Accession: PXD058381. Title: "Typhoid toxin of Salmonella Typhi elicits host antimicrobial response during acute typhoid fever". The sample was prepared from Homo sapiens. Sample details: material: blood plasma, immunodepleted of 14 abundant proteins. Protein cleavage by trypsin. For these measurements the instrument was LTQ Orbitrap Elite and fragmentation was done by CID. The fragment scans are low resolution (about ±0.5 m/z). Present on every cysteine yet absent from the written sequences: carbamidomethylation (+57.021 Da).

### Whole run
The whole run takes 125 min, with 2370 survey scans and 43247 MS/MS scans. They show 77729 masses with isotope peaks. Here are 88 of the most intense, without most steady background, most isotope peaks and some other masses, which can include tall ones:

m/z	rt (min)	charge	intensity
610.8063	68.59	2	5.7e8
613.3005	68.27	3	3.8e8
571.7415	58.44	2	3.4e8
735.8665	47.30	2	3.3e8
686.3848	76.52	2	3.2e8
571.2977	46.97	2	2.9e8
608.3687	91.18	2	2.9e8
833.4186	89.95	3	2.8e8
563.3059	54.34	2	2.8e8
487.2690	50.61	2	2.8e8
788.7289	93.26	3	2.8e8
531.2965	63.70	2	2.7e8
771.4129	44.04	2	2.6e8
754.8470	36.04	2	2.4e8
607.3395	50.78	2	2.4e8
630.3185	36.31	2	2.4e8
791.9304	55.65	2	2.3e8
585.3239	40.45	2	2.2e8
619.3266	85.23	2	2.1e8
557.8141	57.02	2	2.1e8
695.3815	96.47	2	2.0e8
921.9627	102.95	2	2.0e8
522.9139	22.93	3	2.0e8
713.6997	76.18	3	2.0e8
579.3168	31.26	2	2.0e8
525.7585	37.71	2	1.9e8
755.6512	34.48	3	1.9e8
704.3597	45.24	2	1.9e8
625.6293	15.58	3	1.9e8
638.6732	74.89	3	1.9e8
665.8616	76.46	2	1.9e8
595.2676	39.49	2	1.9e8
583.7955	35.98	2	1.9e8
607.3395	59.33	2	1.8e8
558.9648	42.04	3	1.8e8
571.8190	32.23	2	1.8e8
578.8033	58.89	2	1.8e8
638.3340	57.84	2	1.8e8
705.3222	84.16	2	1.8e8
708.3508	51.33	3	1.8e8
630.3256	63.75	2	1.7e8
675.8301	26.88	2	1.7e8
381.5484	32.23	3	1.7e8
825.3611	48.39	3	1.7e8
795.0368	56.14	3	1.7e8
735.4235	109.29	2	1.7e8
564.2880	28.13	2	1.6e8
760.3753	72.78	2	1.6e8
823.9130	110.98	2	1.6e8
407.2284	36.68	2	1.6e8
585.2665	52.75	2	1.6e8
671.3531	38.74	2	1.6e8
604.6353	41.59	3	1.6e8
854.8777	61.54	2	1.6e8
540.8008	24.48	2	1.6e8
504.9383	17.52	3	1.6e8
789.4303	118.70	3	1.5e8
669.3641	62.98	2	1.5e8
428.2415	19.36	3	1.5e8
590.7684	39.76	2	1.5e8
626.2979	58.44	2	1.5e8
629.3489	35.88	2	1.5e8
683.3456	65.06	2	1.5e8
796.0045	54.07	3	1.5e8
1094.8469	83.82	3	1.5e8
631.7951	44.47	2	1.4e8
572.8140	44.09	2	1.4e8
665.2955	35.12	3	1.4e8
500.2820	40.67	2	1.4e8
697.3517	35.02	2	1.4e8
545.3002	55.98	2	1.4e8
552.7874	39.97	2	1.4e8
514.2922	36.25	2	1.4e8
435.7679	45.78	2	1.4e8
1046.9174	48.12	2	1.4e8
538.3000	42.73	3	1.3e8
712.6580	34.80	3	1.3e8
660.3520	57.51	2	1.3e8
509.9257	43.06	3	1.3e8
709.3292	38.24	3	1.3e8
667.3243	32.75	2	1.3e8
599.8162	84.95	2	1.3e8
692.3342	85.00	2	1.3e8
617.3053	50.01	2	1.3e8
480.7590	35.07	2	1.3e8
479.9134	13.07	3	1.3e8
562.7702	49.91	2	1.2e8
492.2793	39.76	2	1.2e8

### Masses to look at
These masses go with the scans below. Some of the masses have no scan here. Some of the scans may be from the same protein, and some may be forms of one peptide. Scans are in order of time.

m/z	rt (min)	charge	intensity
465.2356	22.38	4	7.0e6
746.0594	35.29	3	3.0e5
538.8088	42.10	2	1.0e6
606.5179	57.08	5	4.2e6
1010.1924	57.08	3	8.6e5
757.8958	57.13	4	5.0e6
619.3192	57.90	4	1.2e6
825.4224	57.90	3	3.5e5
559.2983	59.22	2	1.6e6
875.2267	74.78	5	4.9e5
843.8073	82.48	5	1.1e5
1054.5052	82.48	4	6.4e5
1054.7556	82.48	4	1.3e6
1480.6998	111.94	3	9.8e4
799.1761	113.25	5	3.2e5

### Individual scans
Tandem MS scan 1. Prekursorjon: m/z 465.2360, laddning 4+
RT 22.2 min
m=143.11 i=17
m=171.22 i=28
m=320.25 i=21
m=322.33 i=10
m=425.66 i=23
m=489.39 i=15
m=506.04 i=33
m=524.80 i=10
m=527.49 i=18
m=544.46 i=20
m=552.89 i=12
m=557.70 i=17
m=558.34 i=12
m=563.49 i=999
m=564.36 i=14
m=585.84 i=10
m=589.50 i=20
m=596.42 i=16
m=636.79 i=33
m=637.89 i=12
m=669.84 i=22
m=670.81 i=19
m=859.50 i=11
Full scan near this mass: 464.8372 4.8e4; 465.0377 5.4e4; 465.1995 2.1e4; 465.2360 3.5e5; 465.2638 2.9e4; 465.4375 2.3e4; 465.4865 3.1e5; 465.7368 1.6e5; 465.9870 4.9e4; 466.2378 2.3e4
Possible peptides: unknown

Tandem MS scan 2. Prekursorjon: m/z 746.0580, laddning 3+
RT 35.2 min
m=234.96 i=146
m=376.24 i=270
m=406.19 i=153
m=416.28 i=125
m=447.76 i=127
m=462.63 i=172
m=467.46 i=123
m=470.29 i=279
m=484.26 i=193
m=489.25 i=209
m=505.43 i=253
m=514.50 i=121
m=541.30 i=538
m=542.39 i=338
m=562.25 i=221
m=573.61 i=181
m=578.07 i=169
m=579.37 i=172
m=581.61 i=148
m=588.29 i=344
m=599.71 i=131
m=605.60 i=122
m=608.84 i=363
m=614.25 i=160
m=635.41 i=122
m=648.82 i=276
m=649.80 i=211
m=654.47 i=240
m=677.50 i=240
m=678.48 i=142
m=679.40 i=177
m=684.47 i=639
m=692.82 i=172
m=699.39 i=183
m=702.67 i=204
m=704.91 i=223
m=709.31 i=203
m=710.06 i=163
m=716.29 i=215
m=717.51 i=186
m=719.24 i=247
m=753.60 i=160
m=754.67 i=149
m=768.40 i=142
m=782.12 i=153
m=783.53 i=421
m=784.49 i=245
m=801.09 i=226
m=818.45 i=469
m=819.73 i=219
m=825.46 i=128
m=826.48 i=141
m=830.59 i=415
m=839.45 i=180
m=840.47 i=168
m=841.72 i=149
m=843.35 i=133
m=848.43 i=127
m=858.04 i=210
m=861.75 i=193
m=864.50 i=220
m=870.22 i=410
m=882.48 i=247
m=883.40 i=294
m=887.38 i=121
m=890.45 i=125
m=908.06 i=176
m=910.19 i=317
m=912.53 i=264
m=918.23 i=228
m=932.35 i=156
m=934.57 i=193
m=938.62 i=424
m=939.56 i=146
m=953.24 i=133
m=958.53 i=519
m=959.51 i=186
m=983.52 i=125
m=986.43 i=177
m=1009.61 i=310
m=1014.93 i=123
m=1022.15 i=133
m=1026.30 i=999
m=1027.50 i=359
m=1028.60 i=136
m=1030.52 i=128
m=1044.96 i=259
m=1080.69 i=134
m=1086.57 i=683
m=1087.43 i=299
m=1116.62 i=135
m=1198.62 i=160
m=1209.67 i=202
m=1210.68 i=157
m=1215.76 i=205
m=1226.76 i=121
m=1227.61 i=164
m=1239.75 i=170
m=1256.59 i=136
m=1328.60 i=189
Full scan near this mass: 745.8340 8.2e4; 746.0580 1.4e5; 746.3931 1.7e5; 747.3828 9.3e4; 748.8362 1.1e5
Possible peptides:
#1 LASEAKPAAVAAEN[Deamidated]EEIGSHIK - 0.75
#2 LASEAKPAAVAAENEEIGSHIK isolated at M+1 - 0.15
The extra dalton could be deamidation or an isotope peak.
Assignments for the leading candidate:
y4 484.26
b11(2+) 505.43
y5 541.30
y11(2+) 614.25
y6 654.47
b7-H2O 679.40
y13(2+) 699.39
b8 768.40
y7 783.53
y7 iso1 784.49
b9 839.45
b17(2+) 848.43
y8 912.53
b10 938.62
b10 iso1 939.56
b11 1009.61
y20(2+) 1026.30
y9 1027.50
y9 iso1 1028.60
b12 1080.69
b13 1209.67
b13 iso1 1210.68
y11 1227.61

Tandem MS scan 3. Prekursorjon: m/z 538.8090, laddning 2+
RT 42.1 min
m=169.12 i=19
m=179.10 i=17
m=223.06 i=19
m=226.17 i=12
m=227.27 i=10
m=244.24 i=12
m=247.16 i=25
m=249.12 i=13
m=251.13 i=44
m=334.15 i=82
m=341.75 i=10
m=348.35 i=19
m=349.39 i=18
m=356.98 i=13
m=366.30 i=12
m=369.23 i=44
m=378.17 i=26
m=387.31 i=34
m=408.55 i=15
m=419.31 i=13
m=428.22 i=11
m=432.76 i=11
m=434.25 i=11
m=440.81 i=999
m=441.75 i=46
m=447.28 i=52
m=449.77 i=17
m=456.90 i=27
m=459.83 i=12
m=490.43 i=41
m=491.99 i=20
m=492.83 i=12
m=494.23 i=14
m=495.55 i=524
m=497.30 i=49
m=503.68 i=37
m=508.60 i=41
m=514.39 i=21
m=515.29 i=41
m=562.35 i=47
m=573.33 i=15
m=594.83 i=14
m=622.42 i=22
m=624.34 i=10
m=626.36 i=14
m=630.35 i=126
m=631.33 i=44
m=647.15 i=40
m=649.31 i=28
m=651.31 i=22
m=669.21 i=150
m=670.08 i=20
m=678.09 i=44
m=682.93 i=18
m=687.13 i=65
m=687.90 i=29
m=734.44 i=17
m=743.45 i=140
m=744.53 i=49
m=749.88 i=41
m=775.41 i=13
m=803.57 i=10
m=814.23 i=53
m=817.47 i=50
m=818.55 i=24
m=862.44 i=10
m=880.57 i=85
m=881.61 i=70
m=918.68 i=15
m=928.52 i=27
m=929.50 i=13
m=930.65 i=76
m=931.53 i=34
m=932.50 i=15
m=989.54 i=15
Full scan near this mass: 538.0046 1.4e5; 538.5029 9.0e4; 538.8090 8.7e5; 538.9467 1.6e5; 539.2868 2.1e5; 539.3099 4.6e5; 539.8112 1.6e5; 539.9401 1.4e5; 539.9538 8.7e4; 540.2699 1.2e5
Possible peptides:
#1 PVHLDSPAIK - 0.99
Assignments:
b3 334.15
y8(2+) 440.81
b4 447.28
y9(2+) 490.43
y5-H2O 497.30
y5 515.29
b5 562.35
y6 630.35
b6 649.31
y7 743.45
y7 iso1 744.53
b8 817.47
b8 iso1 818.55
y8 880.57
b9 930.65
b9 iso1 931.53

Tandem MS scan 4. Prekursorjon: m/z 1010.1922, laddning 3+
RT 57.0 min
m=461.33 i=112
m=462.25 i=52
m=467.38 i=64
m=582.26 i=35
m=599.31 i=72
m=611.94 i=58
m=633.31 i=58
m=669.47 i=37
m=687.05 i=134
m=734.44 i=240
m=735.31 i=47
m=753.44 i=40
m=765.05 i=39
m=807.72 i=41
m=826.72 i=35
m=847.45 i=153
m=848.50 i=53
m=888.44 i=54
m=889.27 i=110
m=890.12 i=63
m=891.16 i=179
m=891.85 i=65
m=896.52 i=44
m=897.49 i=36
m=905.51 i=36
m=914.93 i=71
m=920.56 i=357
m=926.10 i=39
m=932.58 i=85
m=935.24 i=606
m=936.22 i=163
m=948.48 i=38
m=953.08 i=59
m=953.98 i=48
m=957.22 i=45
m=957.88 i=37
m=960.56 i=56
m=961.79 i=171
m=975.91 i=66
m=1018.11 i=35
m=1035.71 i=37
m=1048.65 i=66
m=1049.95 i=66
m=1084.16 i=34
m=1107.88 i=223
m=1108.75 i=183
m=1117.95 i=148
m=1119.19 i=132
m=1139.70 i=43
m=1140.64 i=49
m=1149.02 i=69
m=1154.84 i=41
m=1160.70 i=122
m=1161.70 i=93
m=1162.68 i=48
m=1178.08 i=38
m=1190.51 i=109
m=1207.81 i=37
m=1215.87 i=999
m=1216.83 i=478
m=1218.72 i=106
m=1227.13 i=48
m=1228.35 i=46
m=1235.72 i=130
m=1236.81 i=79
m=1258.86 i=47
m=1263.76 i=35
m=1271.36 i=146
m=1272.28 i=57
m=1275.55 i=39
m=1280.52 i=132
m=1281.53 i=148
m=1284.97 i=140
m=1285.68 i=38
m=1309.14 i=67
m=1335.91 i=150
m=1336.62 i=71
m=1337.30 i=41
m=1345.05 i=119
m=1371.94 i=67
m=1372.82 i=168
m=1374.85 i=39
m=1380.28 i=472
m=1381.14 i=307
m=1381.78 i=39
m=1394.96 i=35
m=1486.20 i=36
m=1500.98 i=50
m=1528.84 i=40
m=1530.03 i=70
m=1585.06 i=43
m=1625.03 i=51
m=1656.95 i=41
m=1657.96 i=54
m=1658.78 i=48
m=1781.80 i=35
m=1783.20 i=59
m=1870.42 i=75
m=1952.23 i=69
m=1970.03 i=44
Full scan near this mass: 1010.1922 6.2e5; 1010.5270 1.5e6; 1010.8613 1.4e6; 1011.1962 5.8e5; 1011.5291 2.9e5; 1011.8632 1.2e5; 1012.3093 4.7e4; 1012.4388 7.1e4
Possible peptides:
#1 NGVAQEPVHLDSPAIKHQFLLTGDTQGR - 0.99
Assignments:
y4 461.33
b6 599.31
y6 633.31
y12(2+) 687.05
y7 734.44
y7 iso1 735.31
b15(2+) 765.05
y14(2+) 807.72
y8 847.45
y8 iso1 848.50
y16(2+) 891.85
y25(3+) 920.56
b9 932.58
y17(2+) 935.24
y9 960.56
b18(2+) 961.79
y10 1107.88
y10 iso1 1108.75
y20(2+) 1117.95
b11 1160.70
b11 iso1 1161.70
y22(2+) 1215.87
y11 1235.72
y11 iso1 1236.81
y23-H2O(2+) 1271.36
y23(2+) 1280.52
b24(2+) 1284.97
y12 1372.82
y13 1500.98
b15 1528.84
b16 1656.95

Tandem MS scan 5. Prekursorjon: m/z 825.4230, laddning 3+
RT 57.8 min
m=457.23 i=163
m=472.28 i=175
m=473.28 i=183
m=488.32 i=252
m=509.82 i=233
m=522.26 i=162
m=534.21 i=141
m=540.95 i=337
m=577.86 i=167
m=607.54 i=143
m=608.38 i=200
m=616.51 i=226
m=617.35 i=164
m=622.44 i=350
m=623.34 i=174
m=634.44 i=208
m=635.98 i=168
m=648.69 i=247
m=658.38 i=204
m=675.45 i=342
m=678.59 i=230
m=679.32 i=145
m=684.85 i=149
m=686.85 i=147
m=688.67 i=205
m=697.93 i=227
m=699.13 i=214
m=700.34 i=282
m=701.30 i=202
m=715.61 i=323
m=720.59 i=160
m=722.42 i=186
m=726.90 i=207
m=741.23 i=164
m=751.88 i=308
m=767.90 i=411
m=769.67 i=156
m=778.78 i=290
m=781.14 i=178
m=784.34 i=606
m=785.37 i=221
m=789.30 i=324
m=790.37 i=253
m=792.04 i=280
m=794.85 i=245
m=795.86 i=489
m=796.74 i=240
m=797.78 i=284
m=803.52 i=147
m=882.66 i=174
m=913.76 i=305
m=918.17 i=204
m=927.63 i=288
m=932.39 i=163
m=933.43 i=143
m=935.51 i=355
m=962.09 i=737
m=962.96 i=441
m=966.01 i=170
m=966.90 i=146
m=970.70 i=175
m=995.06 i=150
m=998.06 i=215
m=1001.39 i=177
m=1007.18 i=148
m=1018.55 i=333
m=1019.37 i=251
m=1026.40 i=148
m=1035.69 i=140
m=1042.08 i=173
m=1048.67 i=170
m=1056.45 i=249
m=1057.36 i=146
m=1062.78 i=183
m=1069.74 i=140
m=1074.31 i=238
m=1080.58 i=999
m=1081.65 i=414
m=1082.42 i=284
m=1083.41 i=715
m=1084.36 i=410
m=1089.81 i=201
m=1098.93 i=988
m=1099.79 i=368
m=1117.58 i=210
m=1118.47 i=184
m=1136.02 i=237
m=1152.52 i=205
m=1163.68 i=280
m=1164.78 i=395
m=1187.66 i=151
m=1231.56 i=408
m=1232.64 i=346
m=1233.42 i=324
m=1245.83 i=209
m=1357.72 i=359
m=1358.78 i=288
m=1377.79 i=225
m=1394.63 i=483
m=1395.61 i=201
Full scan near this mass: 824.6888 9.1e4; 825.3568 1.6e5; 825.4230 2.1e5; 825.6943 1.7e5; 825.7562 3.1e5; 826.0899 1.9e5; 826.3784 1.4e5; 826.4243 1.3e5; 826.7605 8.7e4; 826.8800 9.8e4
Possible peptides:
#1 FPSRPDNGFVNYPAKPTLYYK - 0.99
Assignments:
y3 473.28
b4 488.32
b9(2+) 509.82
y9(2+) 540.95
b11(2+) 616.51
y10(2+) 622.44
y11(2+) 679.32
b12(2+) 697.93
b6 700.34
y6 784.34
y6 iso1 785.37
b9-NH3 or b18(2+) 1001.39
b9 1018.55
b9 iso1 1019.37
y9 1080.58
y9 iso1 1081.65
b19(2+) 1083.41
b10 1117.58
b10 iso1 1118.47
b20(2+) 1164.78
b11 1231.56
b11 iso1 1232.64
y11 1357.72
y11 iso1 1358.78
b12 1394.63
b12 iso1 1395.61

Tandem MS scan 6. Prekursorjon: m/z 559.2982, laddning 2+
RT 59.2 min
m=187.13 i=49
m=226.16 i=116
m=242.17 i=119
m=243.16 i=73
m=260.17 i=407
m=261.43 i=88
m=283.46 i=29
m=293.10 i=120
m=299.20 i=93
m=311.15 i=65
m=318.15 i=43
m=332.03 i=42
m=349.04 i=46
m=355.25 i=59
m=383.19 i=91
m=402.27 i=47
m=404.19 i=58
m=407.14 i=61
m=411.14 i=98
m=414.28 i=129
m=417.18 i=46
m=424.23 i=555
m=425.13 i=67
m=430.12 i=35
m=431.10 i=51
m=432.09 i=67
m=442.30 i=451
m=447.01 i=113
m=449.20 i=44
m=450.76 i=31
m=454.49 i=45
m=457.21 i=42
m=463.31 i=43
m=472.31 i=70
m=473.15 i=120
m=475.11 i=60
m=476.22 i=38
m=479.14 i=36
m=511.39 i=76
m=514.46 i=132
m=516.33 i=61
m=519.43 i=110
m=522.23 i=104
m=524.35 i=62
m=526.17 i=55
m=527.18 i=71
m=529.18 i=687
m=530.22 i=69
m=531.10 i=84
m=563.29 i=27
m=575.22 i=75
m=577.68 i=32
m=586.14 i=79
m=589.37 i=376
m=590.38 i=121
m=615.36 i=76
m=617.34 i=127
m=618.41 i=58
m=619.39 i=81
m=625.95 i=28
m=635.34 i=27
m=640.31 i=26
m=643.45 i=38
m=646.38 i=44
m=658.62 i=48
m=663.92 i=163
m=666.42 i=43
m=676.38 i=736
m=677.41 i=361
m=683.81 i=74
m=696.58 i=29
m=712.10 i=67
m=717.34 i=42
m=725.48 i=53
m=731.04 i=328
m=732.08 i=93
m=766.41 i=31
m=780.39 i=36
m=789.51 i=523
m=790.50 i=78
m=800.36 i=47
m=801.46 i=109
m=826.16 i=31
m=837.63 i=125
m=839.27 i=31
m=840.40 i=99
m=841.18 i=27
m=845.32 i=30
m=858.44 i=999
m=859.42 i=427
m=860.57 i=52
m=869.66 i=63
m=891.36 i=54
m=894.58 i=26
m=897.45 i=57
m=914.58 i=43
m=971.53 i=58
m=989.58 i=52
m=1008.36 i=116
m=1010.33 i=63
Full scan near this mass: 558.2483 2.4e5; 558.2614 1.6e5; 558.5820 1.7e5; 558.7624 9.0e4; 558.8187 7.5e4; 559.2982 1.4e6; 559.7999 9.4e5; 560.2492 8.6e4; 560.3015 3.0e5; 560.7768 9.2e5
Possible peptides:
#1 [Formyl]-GDKLFGPDLK - 0.70
#2 GDK[Formyl]LFGPDLK - 0.15
The peaks do not settle the modification site.
Assignments for the leading candidate:
y2-H2O 242.17
y2 260.17
b3-H2O 311.15
a4 414.28
b4-H2O 424.23
b4-H2O iso1 425.13
b4 442.30
y4 472.31
y5-H2O 511.39
y5 529.18
y5 iso1 530.22
b5 589.37
b5 iso1 590.38
b6 646.38
y6 676.38
y6 iso1 677.41
b7-H2O 725.48
y7 789.51
y7 iso1 790.50
b8-H2O 840.40
b8 858.44
b8 iso1 859.42
b9 971.53

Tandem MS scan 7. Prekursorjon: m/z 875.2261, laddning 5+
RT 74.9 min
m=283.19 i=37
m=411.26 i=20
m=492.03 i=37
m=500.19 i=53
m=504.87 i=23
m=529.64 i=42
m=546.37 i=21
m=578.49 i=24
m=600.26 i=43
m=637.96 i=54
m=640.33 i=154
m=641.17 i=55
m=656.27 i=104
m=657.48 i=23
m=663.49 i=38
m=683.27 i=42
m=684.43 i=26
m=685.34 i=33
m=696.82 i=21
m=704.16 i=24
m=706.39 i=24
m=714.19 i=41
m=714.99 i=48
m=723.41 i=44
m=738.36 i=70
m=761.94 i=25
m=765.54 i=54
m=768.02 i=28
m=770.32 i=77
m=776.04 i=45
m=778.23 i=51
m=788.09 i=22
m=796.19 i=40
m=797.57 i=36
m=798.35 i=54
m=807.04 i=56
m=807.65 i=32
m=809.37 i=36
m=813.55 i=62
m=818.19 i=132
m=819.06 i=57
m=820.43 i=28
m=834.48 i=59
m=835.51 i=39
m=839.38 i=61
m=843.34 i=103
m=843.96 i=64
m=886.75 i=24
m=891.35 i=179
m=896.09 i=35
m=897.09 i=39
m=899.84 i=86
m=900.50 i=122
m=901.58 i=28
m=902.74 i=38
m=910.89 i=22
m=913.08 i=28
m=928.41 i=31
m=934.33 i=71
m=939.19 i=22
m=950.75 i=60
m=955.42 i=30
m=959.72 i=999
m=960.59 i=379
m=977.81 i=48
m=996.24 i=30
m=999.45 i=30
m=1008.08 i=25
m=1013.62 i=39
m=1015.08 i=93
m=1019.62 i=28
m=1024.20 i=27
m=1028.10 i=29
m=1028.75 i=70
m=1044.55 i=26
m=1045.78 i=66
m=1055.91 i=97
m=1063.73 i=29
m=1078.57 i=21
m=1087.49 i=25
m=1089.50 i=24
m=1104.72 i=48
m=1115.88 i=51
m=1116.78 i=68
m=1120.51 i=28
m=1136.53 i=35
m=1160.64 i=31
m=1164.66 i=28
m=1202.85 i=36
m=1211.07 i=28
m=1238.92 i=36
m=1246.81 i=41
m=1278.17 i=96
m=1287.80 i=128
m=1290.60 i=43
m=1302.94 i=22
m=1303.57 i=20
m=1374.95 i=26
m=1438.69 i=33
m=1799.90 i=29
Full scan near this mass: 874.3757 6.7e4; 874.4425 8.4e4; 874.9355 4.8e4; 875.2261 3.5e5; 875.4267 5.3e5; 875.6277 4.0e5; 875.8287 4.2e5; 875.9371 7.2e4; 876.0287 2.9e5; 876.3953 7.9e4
Possible peptides:
#1 TPFVTHPGYDTGN[Deamidated]GIQLPGTSGQQPSVGQQMIFEEHGFRR - 0.55
#2 TPFVTHPGYDTGNGIQLPGTSGQQPSVGQQMIFEEHGFRR isolated at M+1 - 0.10
#3 TPFVTHPGYDTGNGIQLPGTSGQQ[Deamidated]PSVGQQMIFEEHGFRR - 0.05
Assignments for the leading candidate:
b5 546.37
b6 683.27
y13(2+) 818.19
b17-H2O(2+) 891.35
b17(2+) 900.50
y16(2+) 959.72
y23-H2O(2+) 1278.17
b17 1799.90

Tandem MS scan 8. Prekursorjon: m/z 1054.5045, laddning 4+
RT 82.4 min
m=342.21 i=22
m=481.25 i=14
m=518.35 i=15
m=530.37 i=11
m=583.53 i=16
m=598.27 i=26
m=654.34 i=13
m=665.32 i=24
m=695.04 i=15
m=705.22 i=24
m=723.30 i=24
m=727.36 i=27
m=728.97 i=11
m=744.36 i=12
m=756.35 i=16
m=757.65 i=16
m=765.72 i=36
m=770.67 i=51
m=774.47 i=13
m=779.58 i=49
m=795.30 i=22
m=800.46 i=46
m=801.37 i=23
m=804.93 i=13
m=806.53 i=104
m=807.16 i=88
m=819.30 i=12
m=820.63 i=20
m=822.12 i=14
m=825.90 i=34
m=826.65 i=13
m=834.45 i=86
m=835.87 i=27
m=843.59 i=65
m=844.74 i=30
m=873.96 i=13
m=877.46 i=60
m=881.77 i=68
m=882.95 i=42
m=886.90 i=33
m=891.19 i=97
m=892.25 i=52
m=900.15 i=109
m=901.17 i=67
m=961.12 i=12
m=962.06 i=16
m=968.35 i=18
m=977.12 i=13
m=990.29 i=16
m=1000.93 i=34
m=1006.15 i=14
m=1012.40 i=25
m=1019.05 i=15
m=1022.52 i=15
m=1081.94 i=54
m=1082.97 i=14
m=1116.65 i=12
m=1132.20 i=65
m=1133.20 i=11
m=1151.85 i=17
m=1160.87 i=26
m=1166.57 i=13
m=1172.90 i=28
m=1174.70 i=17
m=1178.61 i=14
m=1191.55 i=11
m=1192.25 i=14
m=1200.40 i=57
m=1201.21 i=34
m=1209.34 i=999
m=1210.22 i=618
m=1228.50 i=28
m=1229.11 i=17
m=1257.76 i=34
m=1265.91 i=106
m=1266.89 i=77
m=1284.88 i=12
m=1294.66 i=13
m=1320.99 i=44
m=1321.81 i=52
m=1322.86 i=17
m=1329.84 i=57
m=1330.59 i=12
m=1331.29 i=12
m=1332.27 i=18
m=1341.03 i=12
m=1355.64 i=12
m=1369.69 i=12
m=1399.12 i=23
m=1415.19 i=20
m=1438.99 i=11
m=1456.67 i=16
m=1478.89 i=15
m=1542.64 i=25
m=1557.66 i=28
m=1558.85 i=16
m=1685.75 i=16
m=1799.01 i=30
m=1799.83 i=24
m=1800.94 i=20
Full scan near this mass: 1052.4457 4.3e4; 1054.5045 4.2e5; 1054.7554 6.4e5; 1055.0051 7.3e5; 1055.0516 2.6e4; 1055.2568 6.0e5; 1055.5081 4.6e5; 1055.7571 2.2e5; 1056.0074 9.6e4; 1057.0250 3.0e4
Possible peptides:
#1 TPFVTHPGYDTGNGIQLPGTSGQQPSVGQQMIFEEHGFR - 0.90
Assignments:
b6(2+) 342.21
b6-H2O 665.32
b15(2+) 779.58
y22(3+) 806.53
b16-H2O(2+) 834.45
b16(2+) 843.59
y24(3+) 886.90
b17-H2O(2+) 891.19
b17(2+) 900.15
y20(2+) 1132.20
y21(2+) 1160.87
y22(2+) 1209.34
y23(2+) 1265.91
y24(2+) 1329.84
b15 1557.66
b15 iso1 1558.85
b17 1799.01
b17 iso1 1799.83

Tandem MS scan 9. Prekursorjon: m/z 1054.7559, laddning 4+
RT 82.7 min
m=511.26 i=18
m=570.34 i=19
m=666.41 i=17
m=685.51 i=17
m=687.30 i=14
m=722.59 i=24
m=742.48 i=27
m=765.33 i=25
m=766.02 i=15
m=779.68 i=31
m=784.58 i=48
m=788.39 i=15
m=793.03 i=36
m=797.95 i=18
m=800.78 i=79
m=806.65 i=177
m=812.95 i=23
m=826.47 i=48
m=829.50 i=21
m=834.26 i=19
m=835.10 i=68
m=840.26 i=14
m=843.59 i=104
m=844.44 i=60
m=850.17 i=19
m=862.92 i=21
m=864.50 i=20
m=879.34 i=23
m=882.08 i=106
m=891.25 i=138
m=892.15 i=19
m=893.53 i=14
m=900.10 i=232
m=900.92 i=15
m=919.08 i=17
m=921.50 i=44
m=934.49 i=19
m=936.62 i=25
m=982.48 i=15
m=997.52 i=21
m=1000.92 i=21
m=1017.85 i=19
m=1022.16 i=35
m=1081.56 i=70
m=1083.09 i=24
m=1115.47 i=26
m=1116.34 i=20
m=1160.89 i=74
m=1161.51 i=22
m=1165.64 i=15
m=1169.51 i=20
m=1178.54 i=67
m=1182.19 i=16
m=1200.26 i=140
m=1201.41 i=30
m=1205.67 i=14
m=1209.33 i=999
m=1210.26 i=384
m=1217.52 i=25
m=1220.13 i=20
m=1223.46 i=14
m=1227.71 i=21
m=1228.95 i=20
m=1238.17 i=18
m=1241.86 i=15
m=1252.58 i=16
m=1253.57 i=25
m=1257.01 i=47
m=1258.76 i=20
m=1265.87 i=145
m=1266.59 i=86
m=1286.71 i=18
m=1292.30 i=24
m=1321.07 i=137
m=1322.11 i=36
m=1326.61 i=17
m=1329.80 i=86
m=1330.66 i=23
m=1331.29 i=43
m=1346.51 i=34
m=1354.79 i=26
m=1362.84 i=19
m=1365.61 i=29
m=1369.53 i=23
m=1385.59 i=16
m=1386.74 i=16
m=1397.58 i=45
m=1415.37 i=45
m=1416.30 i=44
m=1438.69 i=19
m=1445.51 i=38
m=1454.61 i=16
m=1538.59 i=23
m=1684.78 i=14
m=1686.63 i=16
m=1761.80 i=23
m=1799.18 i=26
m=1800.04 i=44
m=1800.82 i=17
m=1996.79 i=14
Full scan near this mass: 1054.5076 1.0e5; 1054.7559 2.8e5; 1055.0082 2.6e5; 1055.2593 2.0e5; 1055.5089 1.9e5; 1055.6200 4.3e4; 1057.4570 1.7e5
Possible peptides:
#1 TPFVTHPGYDTGNGIQLPGTSGQQPSVGQQMIFEEHGFR isolated at M+1 - 0.70
#2 TPFVTHPGYDTGN[Deamidated]GIQLPGTSGQQPSVGQQMIFEEHGFR - 0.10
Assignments for the leading candidate:
y22(3+) 806.65
b16(2+) 843.59
b17-H2O(2+) 891.25
b17(2+) 900.10
y7 921.50
y19(2+) 1081.56
b10 1115.47
b10 iso1 1116.34
y22-H2O(2+) 1200.26
y22(2+) 1209.33
b24(2+) 1227.71
y23(2+) 1265.87
y24-H2O(2+) or y24-NH3(2+) 1321.07
y24(2+) 1329.80
b28(2+) 1397.58
y15 1761.80

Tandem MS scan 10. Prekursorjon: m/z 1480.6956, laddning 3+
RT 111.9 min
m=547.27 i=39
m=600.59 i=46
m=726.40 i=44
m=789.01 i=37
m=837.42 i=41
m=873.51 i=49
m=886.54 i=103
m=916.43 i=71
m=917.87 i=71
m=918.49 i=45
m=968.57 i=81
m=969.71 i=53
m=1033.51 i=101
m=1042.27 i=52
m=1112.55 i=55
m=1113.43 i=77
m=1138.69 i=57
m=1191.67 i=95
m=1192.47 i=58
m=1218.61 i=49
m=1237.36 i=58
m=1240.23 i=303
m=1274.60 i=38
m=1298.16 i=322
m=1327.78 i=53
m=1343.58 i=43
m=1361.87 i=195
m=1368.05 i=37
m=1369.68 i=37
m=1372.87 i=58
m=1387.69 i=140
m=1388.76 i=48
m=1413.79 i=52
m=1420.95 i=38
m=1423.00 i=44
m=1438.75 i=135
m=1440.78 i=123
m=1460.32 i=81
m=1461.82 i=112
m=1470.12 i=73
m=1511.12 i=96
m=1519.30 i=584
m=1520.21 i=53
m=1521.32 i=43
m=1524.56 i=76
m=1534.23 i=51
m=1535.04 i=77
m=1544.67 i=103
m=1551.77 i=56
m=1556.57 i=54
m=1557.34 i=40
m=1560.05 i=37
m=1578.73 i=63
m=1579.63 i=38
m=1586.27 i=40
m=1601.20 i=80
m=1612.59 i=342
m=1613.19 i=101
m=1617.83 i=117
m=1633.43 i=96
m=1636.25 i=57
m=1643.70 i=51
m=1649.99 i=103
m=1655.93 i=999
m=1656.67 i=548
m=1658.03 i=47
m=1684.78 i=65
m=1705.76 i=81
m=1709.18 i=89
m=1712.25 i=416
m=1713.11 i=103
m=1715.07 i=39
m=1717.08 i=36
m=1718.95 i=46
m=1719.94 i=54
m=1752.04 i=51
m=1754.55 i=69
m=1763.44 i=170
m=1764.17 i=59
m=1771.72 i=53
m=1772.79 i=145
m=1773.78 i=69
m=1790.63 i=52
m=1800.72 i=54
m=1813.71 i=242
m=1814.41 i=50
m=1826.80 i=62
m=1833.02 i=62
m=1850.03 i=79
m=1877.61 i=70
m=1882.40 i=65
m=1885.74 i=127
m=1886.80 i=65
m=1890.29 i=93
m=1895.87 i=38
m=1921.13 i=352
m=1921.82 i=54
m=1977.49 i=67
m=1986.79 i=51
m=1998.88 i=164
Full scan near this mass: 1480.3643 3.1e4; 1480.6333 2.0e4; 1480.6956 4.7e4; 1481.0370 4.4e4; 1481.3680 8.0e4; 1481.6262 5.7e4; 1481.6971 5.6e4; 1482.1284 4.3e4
Possible peptides: unassigned

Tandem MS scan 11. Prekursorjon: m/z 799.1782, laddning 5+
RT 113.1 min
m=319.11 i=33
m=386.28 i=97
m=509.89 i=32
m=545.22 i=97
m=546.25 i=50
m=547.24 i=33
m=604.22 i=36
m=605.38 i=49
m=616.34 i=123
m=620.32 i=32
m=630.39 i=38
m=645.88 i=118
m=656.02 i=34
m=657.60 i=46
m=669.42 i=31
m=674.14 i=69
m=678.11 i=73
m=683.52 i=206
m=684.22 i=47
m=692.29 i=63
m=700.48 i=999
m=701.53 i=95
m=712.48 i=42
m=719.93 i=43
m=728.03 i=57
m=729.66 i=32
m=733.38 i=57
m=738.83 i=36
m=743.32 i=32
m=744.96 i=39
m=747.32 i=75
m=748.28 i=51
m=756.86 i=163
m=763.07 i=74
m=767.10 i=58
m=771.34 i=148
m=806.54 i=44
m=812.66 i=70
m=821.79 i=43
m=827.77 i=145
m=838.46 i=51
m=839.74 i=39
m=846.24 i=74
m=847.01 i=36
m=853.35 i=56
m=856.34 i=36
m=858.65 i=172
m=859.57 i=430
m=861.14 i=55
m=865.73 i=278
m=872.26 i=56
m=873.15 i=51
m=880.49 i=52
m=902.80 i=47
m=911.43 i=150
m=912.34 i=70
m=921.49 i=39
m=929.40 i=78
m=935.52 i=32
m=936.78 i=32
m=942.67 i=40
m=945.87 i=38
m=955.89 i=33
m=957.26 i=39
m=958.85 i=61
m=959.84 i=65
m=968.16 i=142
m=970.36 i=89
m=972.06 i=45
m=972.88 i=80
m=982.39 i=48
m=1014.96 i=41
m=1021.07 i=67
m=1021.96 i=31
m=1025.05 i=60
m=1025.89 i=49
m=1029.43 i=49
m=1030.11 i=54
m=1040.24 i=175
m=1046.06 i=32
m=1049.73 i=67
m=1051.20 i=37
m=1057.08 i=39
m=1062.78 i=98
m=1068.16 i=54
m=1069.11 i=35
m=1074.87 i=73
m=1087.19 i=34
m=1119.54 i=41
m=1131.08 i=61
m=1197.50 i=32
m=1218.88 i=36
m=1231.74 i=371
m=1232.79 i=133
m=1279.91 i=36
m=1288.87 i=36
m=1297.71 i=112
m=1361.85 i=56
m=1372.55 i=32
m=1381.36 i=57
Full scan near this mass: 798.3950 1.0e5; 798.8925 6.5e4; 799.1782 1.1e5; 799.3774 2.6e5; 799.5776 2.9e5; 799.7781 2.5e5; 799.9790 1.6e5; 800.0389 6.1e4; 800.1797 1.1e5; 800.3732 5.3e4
Possible peptides:
#1 LHDNQN[Deamidated]GWSGDSAPVELILSDETLPAPEFSPEPESGR - 0.65
#2 LHDN[Deamidated]QNGWSGDSAPVELILSDETLPAPEFSPEPESGR - 0.15
#3 LHDNQ[Deamidated]NGWSGDSAPVELILSDETLPAPEFSPEPESGR - 0.05
The peaks do not settle the modification site.
Assignments for the leading candidate:
y3 319.11
y7(2+) 386.28
y5 545.22
y11(2+) 616.34
y13(2+) 700.48
y14(2+) 756.86
y7 771.34
y8 858.65
b17(2+) 911.43
b18(2+) 968.16
y11 1231.74
y11 iso1 1232.79

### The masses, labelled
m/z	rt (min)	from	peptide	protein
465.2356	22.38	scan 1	unknown	-
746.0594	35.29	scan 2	LASEAKPAAVAAEN[Deamidated]EEIGSHIK (uncertain)	TLN1
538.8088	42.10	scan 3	PVHLDSPAIK	A1BG
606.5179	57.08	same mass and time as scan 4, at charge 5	NGVAQEPVHLDSPAIKHQFLLTGDTQGR	A1BG
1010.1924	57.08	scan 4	NGVAQEPVHLDSPAIKHQFLLTGDTQGR	A1BG
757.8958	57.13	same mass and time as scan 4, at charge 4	NGVAQEPVHLDSPAIKHQFLLTGDTQGR	A1BG
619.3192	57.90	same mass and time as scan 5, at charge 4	FPSRPDNGFVNYPAKPTLYYK	APOH
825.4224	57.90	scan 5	FPSRPDNGFVNYPAKPTLYYK	APOH
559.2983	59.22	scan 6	[Formyl]-GDKLFGPDLK (site uncertain)	SERPINF2
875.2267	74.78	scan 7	TPFVTHPGYDTGN[Deamidated]GIQLPGTSGQQPSVGQQMIFEEHGFRR (uncertain)	FN1, if the peptide is right
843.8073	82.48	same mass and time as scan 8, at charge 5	TPFVTHPGYDTGNGIQLPGTSGQQPSVGQQMIFEEHGFR	FN1
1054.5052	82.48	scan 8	TPFVTHPGYDTGNGIQLPGTSGQQPSVGQQMIFEEHGFR	FN1
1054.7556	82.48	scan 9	TPFVTHPGYDTGNGIQLPGTSGQQPSVGQQMIFEEHGFR isolated at M+1 (modification uncertain)	FN1
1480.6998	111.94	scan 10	unknown	-
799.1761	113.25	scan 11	LHDNQN[Deamidated]GWSGDSAPVELILSDETLPAPEFSPEPESGR (site uncertain)	A1BG

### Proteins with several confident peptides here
- Scans 3, 4 and 11: 3 peptides of Alpha-1B-glycoprotein (A1BG, P04217). These scans cover residues 63-90 and 283-319 of its 495 residues.